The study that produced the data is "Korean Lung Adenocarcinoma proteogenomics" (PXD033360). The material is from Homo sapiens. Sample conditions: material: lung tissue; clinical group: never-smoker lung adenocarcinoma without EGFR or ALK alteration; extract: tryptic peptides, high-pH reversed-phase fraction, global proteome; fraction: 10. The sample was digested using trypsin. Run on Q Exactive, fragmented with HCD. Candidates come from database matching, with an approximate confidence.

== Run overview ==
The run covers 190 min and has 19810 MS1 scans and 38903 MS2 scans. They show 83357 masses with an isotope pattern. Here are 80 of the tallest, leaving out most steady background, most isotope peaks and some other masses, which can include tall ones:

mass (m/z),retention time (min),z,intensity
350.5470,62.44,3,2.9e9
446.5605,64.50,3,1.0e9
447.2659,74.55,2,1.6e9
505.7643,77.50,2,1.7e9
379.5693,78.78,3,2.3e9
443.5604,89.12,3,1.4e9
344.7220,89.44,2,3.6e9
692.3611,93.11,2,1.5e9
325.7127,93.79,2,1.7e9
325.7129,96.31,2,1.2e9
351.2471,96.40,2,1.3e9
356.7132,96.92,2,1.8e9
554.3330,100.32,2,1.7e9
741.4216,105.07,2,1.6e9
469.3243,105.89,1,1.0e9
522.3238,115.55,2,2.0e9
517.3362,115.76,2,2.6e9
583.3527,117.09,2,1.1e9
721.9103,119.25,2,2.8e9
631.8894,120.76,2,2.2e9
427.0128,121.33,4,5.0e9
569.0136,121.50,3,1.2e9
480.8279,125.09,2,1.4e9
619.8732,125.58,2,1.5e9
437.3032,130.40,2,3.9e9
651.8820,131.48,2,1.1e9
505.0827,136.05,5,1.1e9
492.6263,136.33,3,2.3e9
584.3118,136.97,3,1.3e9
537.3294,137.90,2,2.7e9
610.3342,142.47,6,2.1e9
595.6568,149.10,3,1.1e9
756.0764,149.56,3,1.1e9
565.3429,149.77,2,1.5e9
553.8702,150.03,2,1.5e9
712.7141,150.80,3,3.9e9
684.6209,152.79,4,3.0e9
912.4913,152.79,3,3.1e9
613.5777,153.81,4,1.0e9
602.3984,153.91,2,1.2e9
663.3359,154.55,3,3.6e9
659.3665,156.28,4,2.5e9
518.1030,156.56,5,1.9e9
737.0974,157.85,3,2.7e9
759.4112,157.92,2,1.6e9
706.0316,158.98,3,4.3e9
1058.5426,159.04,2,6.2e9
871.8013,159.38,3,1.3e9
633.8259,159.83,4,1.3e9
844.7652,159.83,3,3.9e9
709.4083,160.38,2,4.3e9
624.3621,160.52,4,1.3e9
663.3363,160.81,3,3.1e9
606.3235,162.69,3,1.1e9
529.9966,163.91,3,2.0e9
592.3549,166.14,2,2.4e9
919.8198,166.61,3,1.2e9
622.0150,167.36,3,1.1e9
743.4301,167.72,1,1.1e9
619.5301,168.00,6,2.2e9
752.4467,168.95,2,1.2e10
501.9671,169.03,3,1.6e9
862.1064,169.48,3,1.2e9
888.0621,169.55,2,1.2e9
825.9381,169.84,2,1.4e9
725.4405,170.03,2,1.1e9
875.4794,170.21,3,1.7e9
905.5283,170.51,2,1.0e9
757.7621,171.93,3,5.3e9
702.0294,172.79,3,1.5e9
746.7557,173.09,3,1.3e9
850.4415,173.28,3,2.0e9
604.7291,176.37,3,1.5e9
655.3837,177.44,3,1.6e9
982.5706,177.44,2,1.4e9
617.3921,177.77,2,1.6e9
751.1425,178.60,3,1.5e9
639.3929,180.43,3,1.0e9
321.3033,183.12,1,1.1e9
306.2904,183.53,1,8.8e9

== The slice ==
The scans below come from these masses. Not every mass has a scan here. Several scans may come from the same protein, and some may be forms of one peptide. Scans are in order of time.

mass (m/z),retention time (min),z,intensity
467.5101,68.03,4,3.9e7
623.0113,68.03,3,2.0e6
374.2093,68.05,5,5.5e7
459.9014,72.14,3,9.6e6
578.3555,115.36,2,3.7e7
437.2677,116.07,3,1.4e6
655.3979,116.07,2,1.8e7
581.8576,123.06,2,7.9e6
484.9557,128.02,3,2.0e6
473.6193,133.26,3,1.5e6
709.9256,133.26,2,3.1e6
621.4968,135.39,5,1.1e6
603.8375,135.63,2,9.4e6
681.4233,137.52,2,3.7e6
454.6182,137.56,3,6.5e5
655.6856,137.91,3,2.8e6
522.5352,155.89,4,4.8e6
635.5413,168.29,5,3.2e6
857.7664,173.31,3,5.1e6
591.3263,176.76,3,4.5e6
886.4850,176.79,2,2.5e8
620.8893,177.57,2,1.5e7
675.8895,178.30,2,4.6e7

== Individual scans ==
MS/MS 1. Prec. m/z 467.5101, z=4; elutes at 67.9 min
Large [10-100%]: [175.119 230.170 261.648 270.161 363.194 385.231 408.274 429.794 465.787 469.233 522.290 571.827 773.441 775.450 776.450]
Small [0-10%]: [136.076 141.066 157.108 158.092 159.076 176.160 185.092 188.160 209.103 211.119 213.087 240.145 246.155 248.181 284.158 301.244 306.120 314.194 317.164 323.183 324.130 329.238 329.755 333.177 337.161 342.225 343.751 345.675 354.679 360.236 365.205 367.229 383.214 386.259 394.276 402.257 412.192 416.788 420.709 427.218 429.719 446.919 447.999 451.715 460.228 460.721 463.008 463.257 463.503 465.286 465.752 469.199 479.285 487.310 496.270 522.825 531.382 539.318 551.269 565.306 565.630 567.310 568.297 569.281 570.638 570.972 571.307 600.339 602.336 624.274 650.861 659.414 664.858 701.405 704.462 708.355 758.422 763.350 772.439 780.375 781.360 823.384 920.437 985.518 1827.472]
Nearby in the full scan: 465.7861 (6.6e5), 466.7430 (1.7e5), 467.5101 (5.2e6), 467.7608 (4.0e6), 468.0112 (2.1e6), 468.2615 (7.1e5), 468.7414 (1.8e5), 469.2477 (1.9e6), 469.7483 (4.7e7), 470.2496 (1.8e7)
Call: [TMT6plex]-VK[TMT6plex]EDPDGEHARR
Probability correct: 0.99
Protein: Heterogeneous nuclear ribonucleoprotein M (HNRNPM, P52272)
Matched peaks: 157.108 is y1-H2O; 158.092 is y1-NH3; 175.119 is y1; 185.092 is int DP-CO; 209.103 is int HA; 213.087 is int DP; 230.170 is tag ion; 261.648 is y4-NH3^2; 270.161 is y4^2; 301.244 is a1; 306.120 is int GEH-H2O; 314.194 is y2-NH3; 324.130 is int GEH; 329.238 is b1; 343.751 is b2^2; 354.679 is y6-NH3^2; 363.194 is y6^2; 365.205 is int HAR; 385.231 is y3-NH3; 402.257 is y3; 408.274 is b3^2; 412.192 is y7-NH3^2; 420.709 is y7^2; 460.228 is y8-H2O^2; 460.721 is y8-NH3^2; 463.008 is precursor-H2O^4; 463.257 is precursor-NH3^4; 465.787 is b4^2; 469.233 is y8^2; 487.310 is int K[TMT6plex]E; 522.290 is y4-NH3; 539.318 is y4; 571.827 is b6^2; 600.339 is b7^2; 602.336 is int K[TMT6plex]ED; 664.858 is b8^2; 708.355 is y6-NH3; 823.384 is y7-NH3; 920.437 is y8-NH3

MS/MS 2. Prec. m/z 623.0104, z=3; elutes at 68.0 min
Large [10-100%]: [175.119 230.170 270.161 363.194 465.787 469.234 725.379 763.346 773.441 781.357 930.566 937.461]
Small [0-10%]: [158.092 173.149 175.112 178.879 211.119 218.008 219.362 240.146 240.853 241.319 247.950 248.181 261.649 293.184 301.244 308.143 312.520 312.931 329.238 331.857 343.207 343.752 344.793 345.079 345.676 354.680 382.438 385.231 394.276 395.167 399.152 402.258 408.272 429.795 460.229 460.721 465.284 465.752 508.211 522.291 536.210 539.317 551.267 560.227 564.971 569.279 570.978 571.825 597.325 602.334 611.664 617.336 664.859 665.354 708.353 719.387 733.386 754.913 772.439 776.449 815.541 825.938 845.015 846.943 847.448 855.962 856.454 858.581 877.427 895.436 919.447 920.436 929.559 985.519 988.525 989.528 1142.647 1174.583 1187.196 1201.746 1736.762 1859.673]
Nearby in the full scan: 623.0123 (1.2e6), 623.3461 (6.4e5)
Same neutral mass as scan 1, in a different charge state and at about the same time. Recurring here: scan 1's b6^2, b8^2, y1, y3, y4, y4^2, y6^2 and y8^2.
Call: [TMT6plex]-VK[TMT6plex]EDPDGEHARR
Probability correct: 0.99
Protein: Heterogeneous nuclear ribonucleoprotein M (HNRNPM, P52272)
Matched peaks: 158.092 is y1-NH3; 175.119 is y1; 230.170 is tag ion; 261.649 is y4-NH3^2; 270.161 is y4^2; 301.244 is a1; 329.238 is b1; 343.752 is b2^2; 354.680 is y6-NH3^2; 363.194 is y6^2; 385.231 is y3-NH3; 395.167 is int GEHA; 399.152 is int PDGE; 402.258 is y3; 408.272 is b3^2; 460.229 is y8-H2O^2; 460.721 is y8-NH3^2; 465.787 is b4^2; 469.234 is y8^2; 522.291 is y4-NH3; 536.210 is int PDGEH; 539.317 is y4; 571.825 is b6^2; 602.334 is int K[TMT6plex]ED; 617.336 is precursor-NH3^3; 664.859 is b8^2; 708.353 is y6-NH3; 725.379 is y6; 733.386 is b9^2; 815.541 is b3; 919.447 is y8-H2O; 920.436 is y8-NH3; 930.566 is b4; 937.461 is y8; 1142.647 is b6

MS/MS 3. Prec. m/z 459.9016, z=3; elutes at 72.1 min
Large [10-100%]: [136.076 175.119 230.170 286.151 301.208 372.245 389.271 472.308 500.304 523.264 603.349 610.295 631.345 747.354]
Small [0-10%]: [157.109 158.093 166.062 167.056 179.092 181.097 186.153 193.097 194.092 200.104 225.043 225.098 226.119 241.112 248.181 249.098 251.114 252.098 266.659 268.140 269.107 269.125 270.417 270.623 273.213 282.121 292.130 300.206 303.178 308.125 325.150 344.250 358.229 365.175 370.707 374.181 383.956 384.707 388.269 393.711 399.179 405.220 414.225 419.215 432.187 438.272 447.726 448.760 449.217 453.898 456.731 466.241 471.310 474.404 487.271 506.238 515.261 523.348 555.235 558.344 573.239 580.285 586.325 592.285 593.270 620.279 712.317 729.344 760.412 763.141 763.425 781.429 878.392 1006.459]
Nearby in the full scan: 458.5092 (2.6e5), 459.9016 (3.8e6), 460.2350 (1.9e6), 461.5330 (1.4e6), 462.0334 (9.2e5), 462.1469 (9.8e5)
Call: [TMT6plex]-AAQMHSGYQR
Probability correct: 0.99
Protein: RNA-binding protein 14 (RBM14, Q96PK6)
Matched peaks: 136.076 is Y immonium; 157.109 is y1-H2O; 158.093 is y1-NH3; 175.119 is y1; 200.104 is int AQ; 225.098 is int HS; 230.170 is tag ion; 241.112 is int MH-CO; 269.107 is int MH; 273.213 is a1; 282.121 is int HSG; 286.151 is y2-NH3; 292.130 is int YQ; 301.208 is b1; 303.178 is y2; 308.125 is int SGY; 344.250 is a2; 365.175 is y6-H2O^2; 372.245 is b2; 374.181 is y6^2; 384.707 is b5^2; 419.215 is b6-H2O^2; 447.726 is b7-H2O^2; 449.217 is y3-NH3; 453.898 is precursor-H2O^3; 456.731 is b7^2; 466.241 is y3; 472.308 is a3; 500.304 is b3; 506.238 is y4-NH3; 523.264 is y4; 592.285 is y5-H2O; 593.270 is y5-NH3; 603.349 is a4; 610.295 is y5; 631.345 is b4; 729.344 is y6-H2O; 747.354 is y6; 878.392 is y7; 1006.459 is y8

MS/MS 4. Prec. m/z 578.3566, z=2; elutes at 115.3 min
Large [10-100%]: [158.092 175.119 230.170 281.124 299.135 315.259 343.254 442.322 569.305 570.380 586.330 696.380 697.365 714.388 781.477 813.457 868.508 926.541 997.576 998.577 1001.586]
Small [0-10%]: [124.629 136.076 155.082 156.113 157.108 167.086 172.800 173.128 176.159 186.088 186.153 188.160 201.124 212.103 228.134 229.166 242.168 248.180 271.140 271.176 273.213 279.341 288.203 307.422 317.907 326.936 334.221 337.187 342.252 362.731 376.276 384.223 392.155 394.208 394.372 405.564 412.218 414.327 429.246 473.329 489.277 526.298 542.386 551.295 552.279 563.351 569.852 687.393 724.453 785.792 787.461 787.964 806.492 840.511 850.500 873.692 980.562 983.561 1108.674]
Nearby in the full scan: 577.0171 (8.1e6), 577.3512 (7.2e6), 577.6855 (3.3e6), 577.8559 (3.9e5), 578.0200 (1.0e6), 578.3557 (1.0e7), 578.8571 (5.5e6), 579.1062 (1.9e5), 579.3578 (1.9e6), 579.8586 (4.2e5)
Call: [TMT6plex]-LVQPGGSLR
Probability correct: 0.99
Protein: Immunoglobulin heavy variable 3-64D (IGHV3-64D, A0A0J9YX35) (or a close relative)
Matched peaks: 155.082 is int PG; 157.108 is y1-H2O; 158.092 is y1-NH3; 173.128 is int SL-CO; 175.119 is y1; 201.124 is int SL; 212.103 is int PGG; 228.134 is int VQ; 230.170 is tag ion; 271.176 is y2-NH3; 288.203 is y2; 299.135 is int PGGS; 315.259 is a1; 343.254 is b1; 412.218 is int PGGSL; 414.327 is a2; 442.322 is b2; 489.277 is y5; 542.386 is a3; 569.305 is y6-NH3; 570.380 is b3; 586.330 is y6; 696.380 is y7-H2O; 697.365 is y7-NH3; 714.388 is y7; 724.453 is b5; 781.477 is b6; 813.457 is y8; 840.511 is a7; 850.500 is b7-H2O; 868.508 is b7

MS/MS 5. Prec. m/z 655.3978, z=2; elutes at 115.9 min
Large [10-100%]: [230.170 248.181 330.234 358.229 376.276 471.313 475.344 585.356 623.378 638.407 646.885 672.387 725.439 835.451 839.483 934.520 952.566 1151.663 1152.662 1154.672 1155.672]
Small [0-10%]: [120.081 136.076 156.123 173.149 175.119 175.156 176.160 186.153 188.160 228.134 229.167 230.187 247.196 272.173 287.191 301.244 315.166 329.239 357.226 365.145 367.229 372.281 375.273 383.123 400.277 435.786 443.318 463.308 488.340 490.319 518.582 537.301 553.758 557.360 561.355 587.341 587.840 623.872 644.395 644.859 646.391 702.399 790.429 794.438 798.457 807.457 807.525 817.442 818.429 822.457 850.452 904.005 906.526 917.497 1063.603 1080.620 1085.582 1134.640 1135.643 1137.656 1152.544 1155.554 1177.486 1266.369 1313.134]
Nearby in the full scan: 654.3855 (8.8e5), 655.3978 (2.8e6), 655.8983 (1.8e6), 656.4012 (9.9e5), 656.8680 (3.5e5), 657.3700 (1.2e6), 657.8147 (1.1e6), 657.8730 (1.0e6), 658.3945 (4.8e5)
Call: [TMT6plex]-QINSYVK[TMT6plex]
Probability correct: 0.99
Protein: Corticosteroid-binding globulin (SERPINA6, P08185)
Matched peaks: 136.076 is Y immonium; 228.134 is int IN; 230.170 is tag ion; 315.166 is int INS; 330.234 is a1; 358.229 is b1; 365.145 is int NSY; 376.276 is y1; 443.318 is a2; 471.313 is b2; 475.344 is y2; 557.360 is a3; 585.356 is b3; 638.407 is y3; 644.395 is a4; 646.391 is precursor-H2O^2; 646.885 is precursor-NH3^2; 672.387 is b4; 725.439 is y4; 807.457 is a5; 817.442 is b5-H2O; 818.429 is b5-NH3; 822.457 is y5-NH3; 835.451 is b5; 839.483 is y5; 906.526 is a6; 917.497 is b6-NH3; 934.520 is b6; 952.566 is y6

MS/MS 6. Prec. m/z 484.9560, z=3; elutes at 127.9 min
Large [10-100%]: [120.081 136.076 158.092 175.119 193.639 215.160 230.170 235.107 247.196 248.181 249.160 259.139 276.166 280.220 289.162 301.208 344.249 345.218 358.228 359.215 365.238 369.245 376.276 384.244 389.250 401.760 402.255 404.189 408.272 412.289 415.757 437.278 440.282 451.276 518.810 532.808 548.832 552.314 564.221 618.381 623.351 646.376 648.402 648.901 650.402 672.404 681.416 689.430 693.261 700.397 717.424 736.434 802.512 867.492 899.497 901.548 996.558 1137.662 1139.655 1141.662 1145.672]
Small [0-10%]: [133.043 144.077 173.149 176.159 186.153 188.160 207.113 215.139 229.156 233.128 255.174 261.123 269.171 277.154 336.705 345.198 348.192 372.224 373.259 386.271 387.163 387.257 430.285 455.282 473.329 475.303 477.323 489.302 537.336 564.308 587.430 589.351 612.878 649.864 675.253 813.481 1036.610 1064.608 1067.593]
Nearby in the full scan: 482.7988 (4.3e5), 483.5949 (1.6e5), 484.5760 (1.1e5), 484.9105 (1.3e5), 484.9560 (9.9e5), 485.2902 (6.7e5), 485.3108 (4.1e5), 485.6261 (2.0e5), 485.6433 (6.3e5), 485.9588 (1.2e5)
Call: [TMT6plex]-RAPYIAYLTR
Probability correct: 0.99
Protein: GTPase-activating protein and VPS9 domain-containing protein 1 (GAPVD1, Q14C86)
Matched peaks: 136.076 is Y immonium; 158.092 is y1-NH3; 175.119 is y1; 193.639 is b1^2; 229.156 is b2^2; 230.170 is tag ion; 259.139 is y2-NH3; 269.171 is b3-NH3^2; 276.166 is y2; 348.192 is int YIA; 359.215 is b4^2; 372.224 is y3-NH3; 386.271 is b1; 389.250 is y3; 415.757 is b5^2; 440.282 is b2-NH3; 451.276 is b6^2; 532.808 is b7^2; 537.336 is b3-NH3; 552.314 is y4; 589.351 is b8^2; 623.351 is y5; 689.430 is a4; 700.397 is b4-NH3; 717.424 is b4; 736.434 is y6; 813.481 is b5-NH3; 899.497 is y7; 901.548 is b6; 996.558 is y8; 1036.610 is a7; 1064.608 is b7; 1067.593 is y9

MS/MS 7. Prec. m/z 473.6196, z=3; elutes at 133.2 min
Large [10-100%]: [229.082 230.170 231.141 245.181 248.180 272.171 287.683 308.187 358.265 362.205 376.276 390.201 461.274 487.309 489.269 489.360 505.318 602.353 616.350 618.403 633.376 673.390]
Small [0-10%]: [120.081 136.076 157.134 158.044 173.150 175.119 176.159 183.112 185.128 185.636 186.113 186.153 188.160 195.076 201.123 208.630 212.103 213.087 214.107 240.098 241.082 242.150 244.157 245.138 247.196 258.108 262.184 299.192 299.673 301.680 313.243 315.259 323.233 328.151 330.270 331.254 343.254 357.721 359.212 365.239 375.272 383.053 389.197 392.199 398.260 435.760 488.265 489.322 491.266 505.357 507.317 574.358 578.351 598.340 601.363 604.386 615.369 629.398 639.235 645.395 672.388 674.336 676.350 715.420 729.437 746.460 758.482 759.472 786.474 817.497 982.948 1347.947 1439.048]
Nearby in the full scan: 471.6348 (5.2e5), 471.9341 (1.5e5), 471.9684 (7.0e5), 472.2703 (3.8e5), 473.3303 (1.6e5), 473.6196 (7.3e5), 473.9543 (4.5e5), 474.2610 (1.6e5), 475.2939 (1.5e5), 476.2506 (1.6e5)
Call: [TMT6plex]-C[Carbamidomethyl]VIALQEK[TMT6plex]
Probability correct: 0.99
Protein: Catenin alpha-1 (CTNNA1, P35221)
Matched peaks: 157.134 is int IA-CO; 185.128 is int IA; 230.170 is tag ion; 240.098 is int QE-H2O; 242.150 is int LQ; 244.157 is y2-H2O^2; 258.108 is int QE; 308.187 is y3-H2O^2; 358.265 is y1-H2O; 362.205 is a1; 376.276 is y1; 390.201 is b1; 461.274 is a2; 487.309 is y2-H2O; 489.269 is b2; 505.318 is y2; 574.358 is a3; 602.353 is b3; 615.369 is y3-H2O; 616.350 is y3-NH3; 633.376 is y3; 645.395 is a4; 673.390 is b4; 729.437 is y4-NH3; 746.460 is y4; 758.482 is a5; 786.474 is b5; 817.497 is y5

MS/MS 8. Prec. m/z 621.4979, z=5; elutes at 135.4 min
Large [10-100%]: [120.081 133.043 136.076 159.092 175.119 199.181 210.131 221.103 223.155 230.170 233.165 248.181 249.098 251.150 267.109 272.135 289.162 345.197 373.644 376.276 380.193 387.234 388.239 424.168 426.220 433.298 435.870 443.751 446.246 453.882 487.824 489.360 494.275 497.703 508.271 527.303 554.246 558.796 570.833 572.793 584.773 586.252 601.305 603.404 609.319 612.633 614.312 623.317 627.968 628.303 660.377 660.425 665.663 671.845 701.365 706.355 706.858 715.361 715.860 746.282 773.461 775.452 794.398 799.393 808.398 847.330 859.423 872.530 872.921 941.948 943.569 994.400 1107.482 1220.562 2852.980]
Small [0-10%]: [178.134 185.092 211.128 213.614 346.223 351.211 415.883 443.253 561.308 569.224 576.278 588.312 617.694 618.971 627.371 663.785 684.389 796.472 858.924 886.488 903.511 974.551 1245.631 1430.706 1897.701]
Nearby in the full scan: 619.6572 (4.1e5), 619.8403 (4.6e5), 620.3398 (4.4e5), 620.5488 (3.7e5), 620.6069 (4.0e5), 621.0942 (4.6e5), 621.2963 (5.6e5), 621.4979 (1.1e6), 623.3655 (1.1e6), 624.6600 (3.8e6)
Call: [TMT6plex]-DTVRGQEETPSWEHILFTC[Carbamidomethyl]C[Carbamidomethyl]HNR with an M+2 precursor
Probability correct: 0.99
Protein: 5'(3')-deoxyribonucleotidase, cytosolic type (NT5C, Q8TCD5)
Matched peaks: 120.081 is F immonium; 133.043 is C(cam) immonium; 159.092 is W immonium; 175.119 is y1; 185.092 is int PS; 213.614 is y3^2; 223.155 is int HI-CO; 230.170 is tag ion; 249.098 is int EH-H2O; 251.150 is int HI; 267.109 is int EH; 272.135 is y2-NH3; 289.162 is y2; 345.197 is b1; 351.211 is b4^2; 373.644 is y5^2; 380.193 is int EHI; 424.168 is y6^2; 426.220 is y3; 443.751 is b6^2; 446.246 is b2; 497.703 is y7^2; 508.271 is b7^2; 527.303 is b3-H2O; 554.246 is y8^2; 569.224 is y4-NH3; 572.793 is b8^2; 586.252 is y4; 614.312 is b9-H2O^2; 617.694 is precursor-NH3^5; 623.317 is b9^2; 627.968 is b14^3; 628.303 is b14^3 M+1; 665.663 is b15^3; 671.845 is b10^2; 684.389 is b4-NH3; 706.355 is b11-H2O^2; 706.858 is b11-H2O^2 M+1; 715.361 is b11^2; 715.860 is b11^2 M+1; 746.282 is y5; 799.393 is b12-H2O^2; 808.398 is b12^2; 847.330 is y6; 872.921 is b13^2; 886.488 is b6; 994.400 is y7; 1107.482 is y8; 1220.562 is y9; 1245.631 is b9

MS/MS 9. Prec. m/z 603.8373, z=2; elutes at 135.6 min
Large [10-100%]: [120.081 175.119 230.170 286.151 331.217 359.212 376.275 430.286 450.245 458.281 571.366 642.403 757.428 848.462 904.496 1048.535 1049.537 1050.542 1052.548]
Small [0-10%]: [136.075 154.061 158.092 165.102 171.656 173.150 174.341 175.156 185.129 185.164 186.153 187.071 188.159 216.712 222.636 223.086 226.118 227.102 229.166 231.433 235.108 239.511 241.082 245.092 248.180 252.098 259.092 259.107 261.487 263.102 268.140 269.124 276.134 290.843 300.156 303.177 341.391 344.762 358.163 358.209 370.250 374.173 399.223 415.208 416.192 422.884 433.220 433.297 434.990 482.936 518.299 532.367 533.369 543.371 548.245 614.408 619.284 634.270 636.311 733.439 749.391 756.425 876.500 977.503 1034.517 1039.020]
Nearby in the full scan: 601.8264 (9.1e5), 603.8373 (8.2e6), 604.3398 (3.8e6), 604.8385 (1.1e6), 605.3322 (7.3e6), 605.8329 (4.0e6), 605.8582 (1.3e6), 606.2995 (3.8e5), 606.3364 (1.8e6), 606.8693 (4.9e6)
Call: [TMT6plex]-EVLADFQR
Probability correct: 0.99
Protein: Cartilage-associated protein (CRTAP, O75718)
Matched peaks: 120.081 is F immonium; 158.092 is y1-NH3; 175.119 is y1; 185.129 is int LA; 187.071 is int AD; 230.170 is tag ion; 235.108 is int DF-CO; 263.102 is int DF; 276.134 is int FQ; 286.151 is y2-NH3; 300.156 is int LAD; 303.177 is y2; 331.217 is a1; 359.212 is b1; 399.223 is int VLAD; 430.286 is a2; 433.220 is y3-NH3; 450.245 is y3; 458.281 is b2; 543.371 is a3; 548.245 is y4-NH3; 571.366 is b3; 614.408 is a4; 619.284 is y5-NH3; 636.311 is y5; 642.403 is b4; 749.391 is y6; 757.428 is b5; 848.462 is y7; 876.500 is a6; 904.496 is b6

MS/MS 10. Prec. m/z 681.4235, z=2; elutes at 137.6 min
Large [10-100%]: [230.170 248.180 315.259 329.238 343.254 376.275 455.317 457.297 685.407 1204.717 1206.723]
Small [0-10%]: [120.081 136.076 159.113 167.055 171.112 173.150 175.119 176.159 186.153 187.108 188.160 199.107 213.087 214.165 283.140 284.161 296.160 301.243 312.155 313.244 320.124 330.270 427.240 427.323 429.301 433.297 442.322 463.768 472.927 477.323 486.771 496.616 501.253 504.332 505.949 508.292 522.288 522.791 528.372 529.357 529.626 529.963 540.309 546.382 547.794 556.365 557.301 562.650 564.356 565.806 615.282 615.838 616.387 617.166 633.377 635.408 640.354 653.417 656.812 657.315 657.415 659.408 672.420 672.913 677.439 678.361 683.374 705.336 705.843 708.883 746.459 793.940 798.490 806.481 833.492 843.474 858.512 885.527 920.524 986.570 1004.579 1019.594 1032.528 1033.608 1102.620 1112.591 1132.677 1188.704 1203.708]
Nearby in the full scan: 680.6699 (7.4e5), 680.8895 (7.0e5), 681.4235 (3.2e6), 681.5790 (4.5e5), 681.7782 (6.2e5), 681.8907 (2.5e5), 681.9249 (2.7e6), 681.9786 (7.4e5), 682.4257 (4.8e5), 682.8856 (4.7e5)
Call: [TMT6plex]-INVELSTK[TMT6plex]
Probability correct: 0.90
Protein: RNA-binding protein 14 (RBM14, Q96PK6)
Matched peaks: 230.170 is tag ion; 315.259 is a1; 343.254 is b1; 376.275 is y1; 429.301 is a2; 457.297 is b2; 477.323 is y2; 528.372 is a3; 556.365 is b3; 564.356 is y3; 657.415 is a4; 672.420 is precursor-H2O^2; 672.913 is precursor-NH3^2; 677.439 is y4; 685.407 is b4; 798.490 is b5; 806.481 is y5; 885.527 is b6; 986.570 is b7; 1019.594 is y7

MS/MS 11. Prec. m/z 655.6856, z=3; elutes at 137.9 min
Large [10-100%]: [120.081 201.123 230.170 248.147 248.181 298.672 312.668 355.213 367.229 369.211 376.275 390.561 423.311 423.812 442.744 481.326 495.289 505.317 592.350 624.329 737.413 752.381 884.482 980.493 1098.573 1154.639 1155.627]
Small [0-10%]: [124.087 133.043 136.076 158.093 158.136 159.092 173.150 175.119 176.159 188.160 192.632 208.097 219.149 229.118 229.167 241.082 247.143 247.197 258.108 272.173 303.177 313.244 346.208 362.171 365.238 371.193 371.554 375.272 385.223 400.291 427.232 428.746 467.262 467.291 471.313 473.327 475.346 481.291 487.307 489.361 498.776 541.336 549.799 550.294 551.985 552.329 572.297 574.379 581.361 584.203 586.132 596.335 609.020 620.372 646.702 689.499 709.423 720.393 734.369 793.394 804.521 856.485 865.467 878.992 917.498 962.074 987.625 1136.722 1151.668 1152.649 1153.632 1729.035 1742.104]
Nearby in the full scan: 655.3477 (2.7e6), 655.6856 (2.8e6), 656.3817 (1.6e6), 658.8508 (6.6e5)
Call: [TMT6plex]-HQELFVDIC[Carbamidomethyl]SEK[TMT6plex] with an M+2 precursor
Probability correct: 0.99
Protein: Coiled-coil domain-containing protein 186 (CCDC186, Q7Z3E2)
Matched peaks: 120.081 is F immonium; 133.043 is C(cam) immonium; 201.123 is int DI-CO; 219.149 is int FV-CO; 229.118 is int DI; 230.170 is tag ion; 247.143 is int FV; 248.147 is b2^2; 258.108 is int QE; 312.668 is b3^2; 362.171 is int FVD; 367.229 is b1; 369.211 is b4^2; 371.193 is int QEL; 376.275 is y1; 442.744 is b5^2; 467.291 is a2; 487.307 is y2-H2O; 495.289 is b2; 505.317 is y2; 592.350 is y3; 596.335 is a3; 624.329 is b3; 709.423 is a4; 720.393 is b4-NH3; 734.369 is y4-H2O; 737.413 is b4; 752.381 is y4; 856.485 is a5; 865.467 is y5; 884.482 is b5; 980.493 is y6; 1098.573 is b7

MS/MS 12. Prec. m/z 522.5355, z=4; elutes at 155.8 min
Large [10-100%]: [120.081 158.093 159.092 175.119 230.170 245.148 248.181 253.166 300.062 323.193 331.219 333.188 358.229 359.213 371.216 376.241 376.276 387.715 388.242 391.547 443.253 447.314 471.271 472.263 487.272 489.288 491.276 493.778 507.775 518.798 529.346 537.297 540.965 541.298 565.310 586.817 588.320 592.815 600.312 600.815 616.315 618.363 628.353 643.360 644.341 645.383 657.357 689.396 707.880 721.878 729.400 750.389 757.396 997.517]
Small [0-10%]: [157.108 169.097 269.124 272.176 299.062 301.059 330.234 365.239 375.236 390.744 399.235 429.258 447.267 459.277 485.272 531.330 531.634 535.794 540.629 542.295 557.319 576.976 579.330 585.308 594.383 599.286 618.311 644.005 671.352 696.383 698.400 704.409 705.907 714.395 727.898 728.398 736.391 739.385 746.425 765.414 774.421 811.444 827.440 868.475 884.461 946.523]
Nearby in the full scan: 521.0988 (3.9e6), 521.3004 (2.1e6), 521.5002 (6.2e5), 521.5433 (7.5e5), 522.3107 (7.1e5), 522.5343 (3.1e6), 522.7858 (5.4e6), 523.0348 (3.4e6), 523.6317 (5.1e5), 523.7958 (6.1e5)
Call: [TMT6plex]-EQELREWIEGVTGRR
Probability correct: 0.99
Protein: Calponin-1 (CNN1, P51911)
Matched peaks: 157.108 is y1-H2O; 158.093 is y1-NH3; 159.092 is W immonium; 175.119 is y1; 230.170 is tag ion; 245.148 is y4^2; 323.193 is y6^2; 331.219 is y2; 359.213 is b1; 371.216 is y3-NH3; 387.715 is y7^2; 388.242 is y3; 399.235 is int ELR; 443.253 is b5^2; 459.277 is a2; 472.263 is y4-NH3; 487.272 is b2; 489.288 is y4; 491.276 is y12^3; 507.775 is b6^2; 537.297 is y9^2; 576.976 is y14^3; 588.320 is a3; 592.815 is y10-H2O^2; 599.286 is b3-NH3; 600.815 is b7^2; 616.315 is b3; 628.353 is y6-NH3; 645.383 is y6; 657.357 is b8^2; 671.352 is y11-NH3^2; 696.383 is precursor^3; 721.878 is b9^2; 727.898 is y12-NH3^2; 728.398 is y12-NH3^2 M+1; 729.400 is b4; 750.389 is b10^2; 757.396 is y7-NH3; 774.421 is y7; 868.475 is b5-NH3; 997.517 is b6-NH3

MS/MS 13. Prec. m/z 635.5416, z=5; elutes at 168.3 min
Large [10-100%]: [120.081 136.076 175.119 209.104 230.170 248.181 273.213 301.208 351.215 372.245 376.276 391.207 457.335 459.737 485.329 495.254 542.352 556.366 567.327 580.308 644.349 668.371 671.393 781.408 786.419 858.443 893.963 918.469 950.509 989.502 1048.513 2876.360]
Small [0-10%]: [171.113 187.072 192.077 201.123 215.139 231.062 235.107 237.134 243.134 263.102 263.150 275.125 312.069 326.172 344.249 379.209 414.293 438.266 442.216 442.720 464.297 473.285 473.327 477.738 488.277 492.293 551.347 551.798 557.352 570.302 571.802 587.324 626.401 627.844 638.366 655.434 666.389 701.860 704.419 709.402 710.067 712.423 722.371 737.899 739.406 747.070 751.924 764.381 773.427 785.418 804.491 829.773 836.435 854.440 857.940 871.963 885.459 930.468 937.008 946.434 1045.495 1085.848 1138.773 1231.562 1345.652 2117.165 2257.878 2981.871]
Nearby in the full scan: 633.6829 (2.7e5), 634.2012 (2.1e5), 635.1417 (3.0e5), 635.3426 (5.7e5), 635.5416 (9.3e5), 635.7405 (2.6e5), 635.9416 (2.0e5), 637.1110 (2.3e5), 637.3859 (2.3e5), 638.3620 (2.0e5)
Call: [TMT6plex]-AALADDFDTPRVVDAILGLAHHGNGQLR with an M+2 precursor
Probability correct: 0.99
Protein: Probable cysteine--tRNA ligase, mitochondrial (CARS2, Q9HA77)
Matched peaks: 120.081 is F immonium; 171.113 is int LG; 175.119 is y1; 187.072 is int AD; 209.104 is int AH; 230.170 is tag ion; 231.062 is int DD; 235.107 is int DF-CO; 263.102 is int DF; 273.213 is a1; 275.125 is int HH; 301.208 is b1; 344.249 is a2; 372.245 is b2; 379.209 is int GLAH; 391.207 is y7^2; 457.335 is a3; 459.737 is y8^2; 473.285 is y4; 485.329 is b3; 495.254 is y9^2; 551.798 is y10^2; 556.366 is b4; 567.327 is int PRVVD; 570.302 is y5-NH3; 580.308 is y11^2; 587.324 is y5; 638.366 is int PRVVDA; 644.349 is y6; 671.393 is b5; 701.860 is b11^2; 747.070 is y21^3; 764.381 is y7-NH3; 781.408 is y7; 786.419 is b6; 858.443 is b14^2; 893.963 is b15^2; 918.469 is y8; 950.509 is b16^2; 989.502 is y9; 1048.513 is b8

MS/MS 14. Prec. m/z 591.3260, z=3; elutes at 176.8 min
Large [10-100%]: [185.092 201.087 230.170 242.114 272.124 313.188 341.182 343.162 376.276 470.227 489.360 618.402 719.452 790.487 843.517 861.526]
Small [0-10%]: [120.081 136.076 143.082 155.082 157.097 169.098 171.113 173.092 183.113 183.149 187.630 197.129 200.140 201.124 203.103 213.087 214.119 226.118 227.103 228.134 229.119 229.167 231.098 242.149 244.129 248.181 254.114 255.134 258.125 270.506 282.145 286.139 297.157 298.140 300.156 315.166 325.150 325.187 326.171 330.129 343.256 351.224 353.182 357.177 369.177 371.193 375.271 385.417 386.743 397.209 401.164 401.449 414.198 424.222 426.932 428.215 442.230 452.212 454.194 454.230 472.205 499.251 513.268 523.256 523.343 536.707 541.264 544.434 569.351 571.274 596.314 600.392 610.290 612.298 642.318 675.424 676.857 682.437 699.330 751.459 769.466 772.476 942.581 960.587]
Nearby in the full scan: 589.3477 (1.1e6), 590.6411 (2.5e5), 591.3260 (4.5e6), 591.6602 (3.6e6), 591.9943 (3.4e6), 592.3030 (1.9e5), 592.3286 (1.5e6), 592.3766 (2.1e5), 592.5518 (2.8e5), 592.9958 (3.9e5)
Call: [Acetyl]-AAGVEAAAEVAATEIK[TMT6plex]
Probability correct: 0.99
Protein: Heterogeneous nuclear ribonucleoprotein M (HNRNPM, P52272)
Matched peaks: 143.082 is int AA; 155.082 is int AT-H2O; 157.097 is a2; 171.113 is int VA; 173.092 is int AT; 185.092 is b2; 201.087 is int EA; 201.124 is int VE-CO; 203.103 is int TE-CO; 213.087 is int TE-H2O; 214.119 is a3; 226.118 is int AAT-H2O; 228.134 is int AGV; 229.119 is int VE; 230.170 is tag ion; 231.098 is int TE; 242.114 is b3; 242.149 is int VAA; 244.129 is int AAT; 254.114 is int EAA-H2O; 272.124 is int EAA; 282.145 is int VEA-H2O; 286.139 is int GVE; 300.156 is int VEA; 313.188 is a4; 341.182 is b4; 343.162 is int EAAA; 351.224 is y4-H2O^2; 357.177 is int AGVE; 371.193 is int VEAA; 376.276 is y1; 386.743 is y5-H2O^2; 442.230 is a5; 452.212 is b5-H2O; 470.227 is b5; 489.360 is y2; 513.268 is a6; 523.256 is b6-H2O; 541.264 is b6; 600.392 is y3-H2O; 612.298 is b7; 618.402 is y3; 719.452 is y4; 772.476 is y5-H2O; 790.487 is y5; 843.517 is y6-H2O; 861.526 is y6; 942.581 is y7-H2O; 960.587 is y7

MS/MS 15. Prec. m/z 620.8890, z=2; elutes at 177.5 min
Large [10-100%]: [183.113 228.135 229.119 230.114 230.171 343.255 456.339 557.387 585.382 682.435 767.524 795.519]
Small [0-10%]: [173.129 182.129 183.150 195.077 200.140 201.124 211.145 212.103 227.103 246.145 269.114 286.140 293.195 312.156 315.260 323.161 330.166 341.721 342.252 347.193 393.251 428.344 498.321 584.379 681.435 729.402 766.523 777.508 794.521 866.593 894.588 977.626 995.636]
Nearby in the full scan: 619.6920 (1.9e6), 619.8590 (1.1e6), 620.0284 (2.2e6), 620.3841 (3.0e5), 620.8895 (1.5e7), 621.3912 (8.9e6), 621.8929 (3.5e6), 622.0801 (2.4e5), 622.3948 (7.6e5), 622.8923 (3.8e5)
Call: [TMT6plex]-LLEPLVTQV
Probability correct: 0.99
Protein: Catenin alpha-1 (CTNNA1, P35221) (or a close relative)
Matched peaks: 173.129 is int VT-CO; 183.113 is int VT-H2O; 183.150 is int PL-CO; 201.124 is int VT; 211.145 is int PL; 212.103 is int TQ-H2O; 227.103 is int EP; 228.135 is y2-H2O; 229.119 is y2-NH3; 230.114 is int TQ; 230.171 is tag ion; 246.145 is y2; 315.260 is a1; 330.166 is y3-NH3; 343.255 is b1; 347.193 is y3; 428.344 is a2; 456.339 is b2; 557.387 is a3; 585.382 is b3; 682.435 is b4; 767.524 is a5; 777.508 is b5-H2O; 795.519 is b5; 866.593 is a6; 894.588 is b6; 977.626 is b7-H2O; 995.636 is b7

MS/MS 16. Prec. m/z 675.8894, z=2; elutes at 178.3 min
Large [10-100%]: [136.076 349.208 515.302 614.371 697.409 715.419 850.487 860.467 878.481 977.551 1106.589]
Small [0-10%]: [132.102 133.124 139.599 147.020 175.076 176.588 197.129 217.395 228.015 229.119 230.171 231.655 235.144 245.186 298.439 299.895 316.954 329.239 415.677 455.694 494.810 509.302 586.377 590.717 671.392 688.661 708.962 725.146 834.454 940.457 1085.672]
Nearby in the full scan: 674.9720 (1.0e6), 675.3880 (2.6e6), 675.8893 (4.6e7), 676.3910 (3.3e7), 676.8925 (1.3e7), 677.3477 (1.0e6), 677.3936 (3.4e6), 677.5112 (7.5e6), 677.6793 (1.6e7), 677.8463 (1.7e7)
Call: [TMT6plex]-VGEVTYVELL
Probability correct: 0.99
Protein: Heterogeneous nuclear ribonucleoprotein M (HNRNPM, P52272)
Matched peaks: 132.102 is y1; 136.076 is Y immonium; 229.119 is int EV; 230.171 is tag ion; 245.186 is y2; 329.239 is b1; 515.302 is b3; 586.377 is a4; 614.371 is b4; 697.409 is b5-H2O; 715.419 is b5; 850.487 is a6; 860.467 is b6-H2O; 878.481 is b6; 977.551 is b7; 1106.589 is b8

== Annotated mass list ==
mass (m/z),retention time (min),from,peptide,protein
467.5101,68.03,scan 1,[TMT6plex]-VK[TMT6plex]EDPDGEHARR,HNRNPM
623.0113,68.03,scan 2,[TMT6plex]-VK[TMT6plex]EDPDGEHARR,HNRNPM
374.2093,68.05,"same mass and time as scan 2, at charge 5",[TMT6plex]-VK[TMT6plex]EDPDGEHARR,HNRNPM
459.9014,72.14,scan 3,[TMT6plex]-AAQMHSGYQR,RBM14
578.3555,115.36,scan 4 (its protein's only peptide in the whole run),[TMT6plex]-LVQPGGSLR,IGHV3-64D (or a close relative) (rests on one peptide)
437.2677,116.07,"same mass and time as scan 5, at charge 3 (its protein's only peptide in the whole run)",[TMT6plex]-QINSYVK[TMT6plex],SERPINA6 (rests on one peptide)
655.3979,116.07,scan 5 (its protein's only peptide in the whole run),[TMT6plex]-QINSYVK[TMT6plex],SERPINA6 (rests on one peptide)
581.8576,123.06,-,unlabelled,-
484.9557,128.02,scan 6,[TMT6plex]-RAPYIAYLTR,GAPVD1
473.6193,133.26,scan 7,[TMT6plex]-C[Carbamidomethyl]VIALQEK[TMT6plex],CTNNA1
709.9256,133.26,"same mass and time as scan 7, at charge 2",[TMT6plex]-C[Carbamidomethyl]VIALQEK[TMT6plex],CTNNA1
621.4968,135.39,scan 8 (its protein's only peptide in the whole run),[TMT6plex]-DTVRGQEETPSWEHILFTC[Carbamidomethyl]C[Carbamidomethyl]HNR with an M+2 precursor,NT5C (rests on one peptide)
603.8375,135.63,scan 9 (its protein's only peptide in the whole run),[TMT6plex]-EVLADFQR,CRTAP (rests on one peptide)
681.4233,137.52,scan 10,[TMT6plex]-INVELSTK[TMT6plex],RBM14
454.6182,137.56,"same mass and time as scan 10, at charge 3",[TMT6plex]-INVELSTK[TMT6plex],RBM14
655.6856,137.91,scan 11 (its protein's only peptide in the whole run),[TMT6plex]-HQELFVDIC[Carbamidomethyl]SEK[TMT6plex] with an M+2 precursor,CCDC186 (rests on one peptide)
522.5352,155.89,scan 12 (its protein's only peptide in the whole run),[TMT6plex]-EQELREWIEGVTGRR,CNN1 (rests on one peptide)
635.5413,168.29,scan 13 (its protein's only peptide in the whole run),[TMT6plex]-AALADDFDTPRVVDAILGLAHHGNGQLR with an M+2 precursor,CARS2 (rests on one peptide)
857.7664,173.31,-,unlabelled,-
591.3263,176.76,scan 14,[Acetyl]-AAGVEAAAEVAATEIK[TMT6plex],HNRNPM
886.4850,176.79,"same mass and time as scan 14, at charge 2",[Acetyl]-AAGVEAAAEVAATEIK[TMT6plex],HNRNPM
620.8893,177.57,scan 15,[TMT6plex]-LLEPLVTQV,CTNNA1 (or a close relative)
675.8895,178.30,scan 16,[TMT6plex]-VGEVTYVELL,HNRNPM

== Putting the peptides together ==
- Scans 1, 2, 14 and 16: 3 peptides of Heterogeneous nuclear ribonucleoprotein M (HNRNPM, P52272). These scans cover residues 2-17, 95-104 and 144-155 of its 730 residues.
- Scans 3 and 10: 2 peptides of RNA-binding protein 14 (RBM14, Q96PK6). These scans cover residues 142-149 and 658-667 of its 669 residues.
- Scans 7 and 15: 2 peptides of Catenin alpha-1 (CTNNA1, P35221). These scans cover residues 28-36 and 526-533 of its 906 residues. 1 of the peptides could also come from a close relative.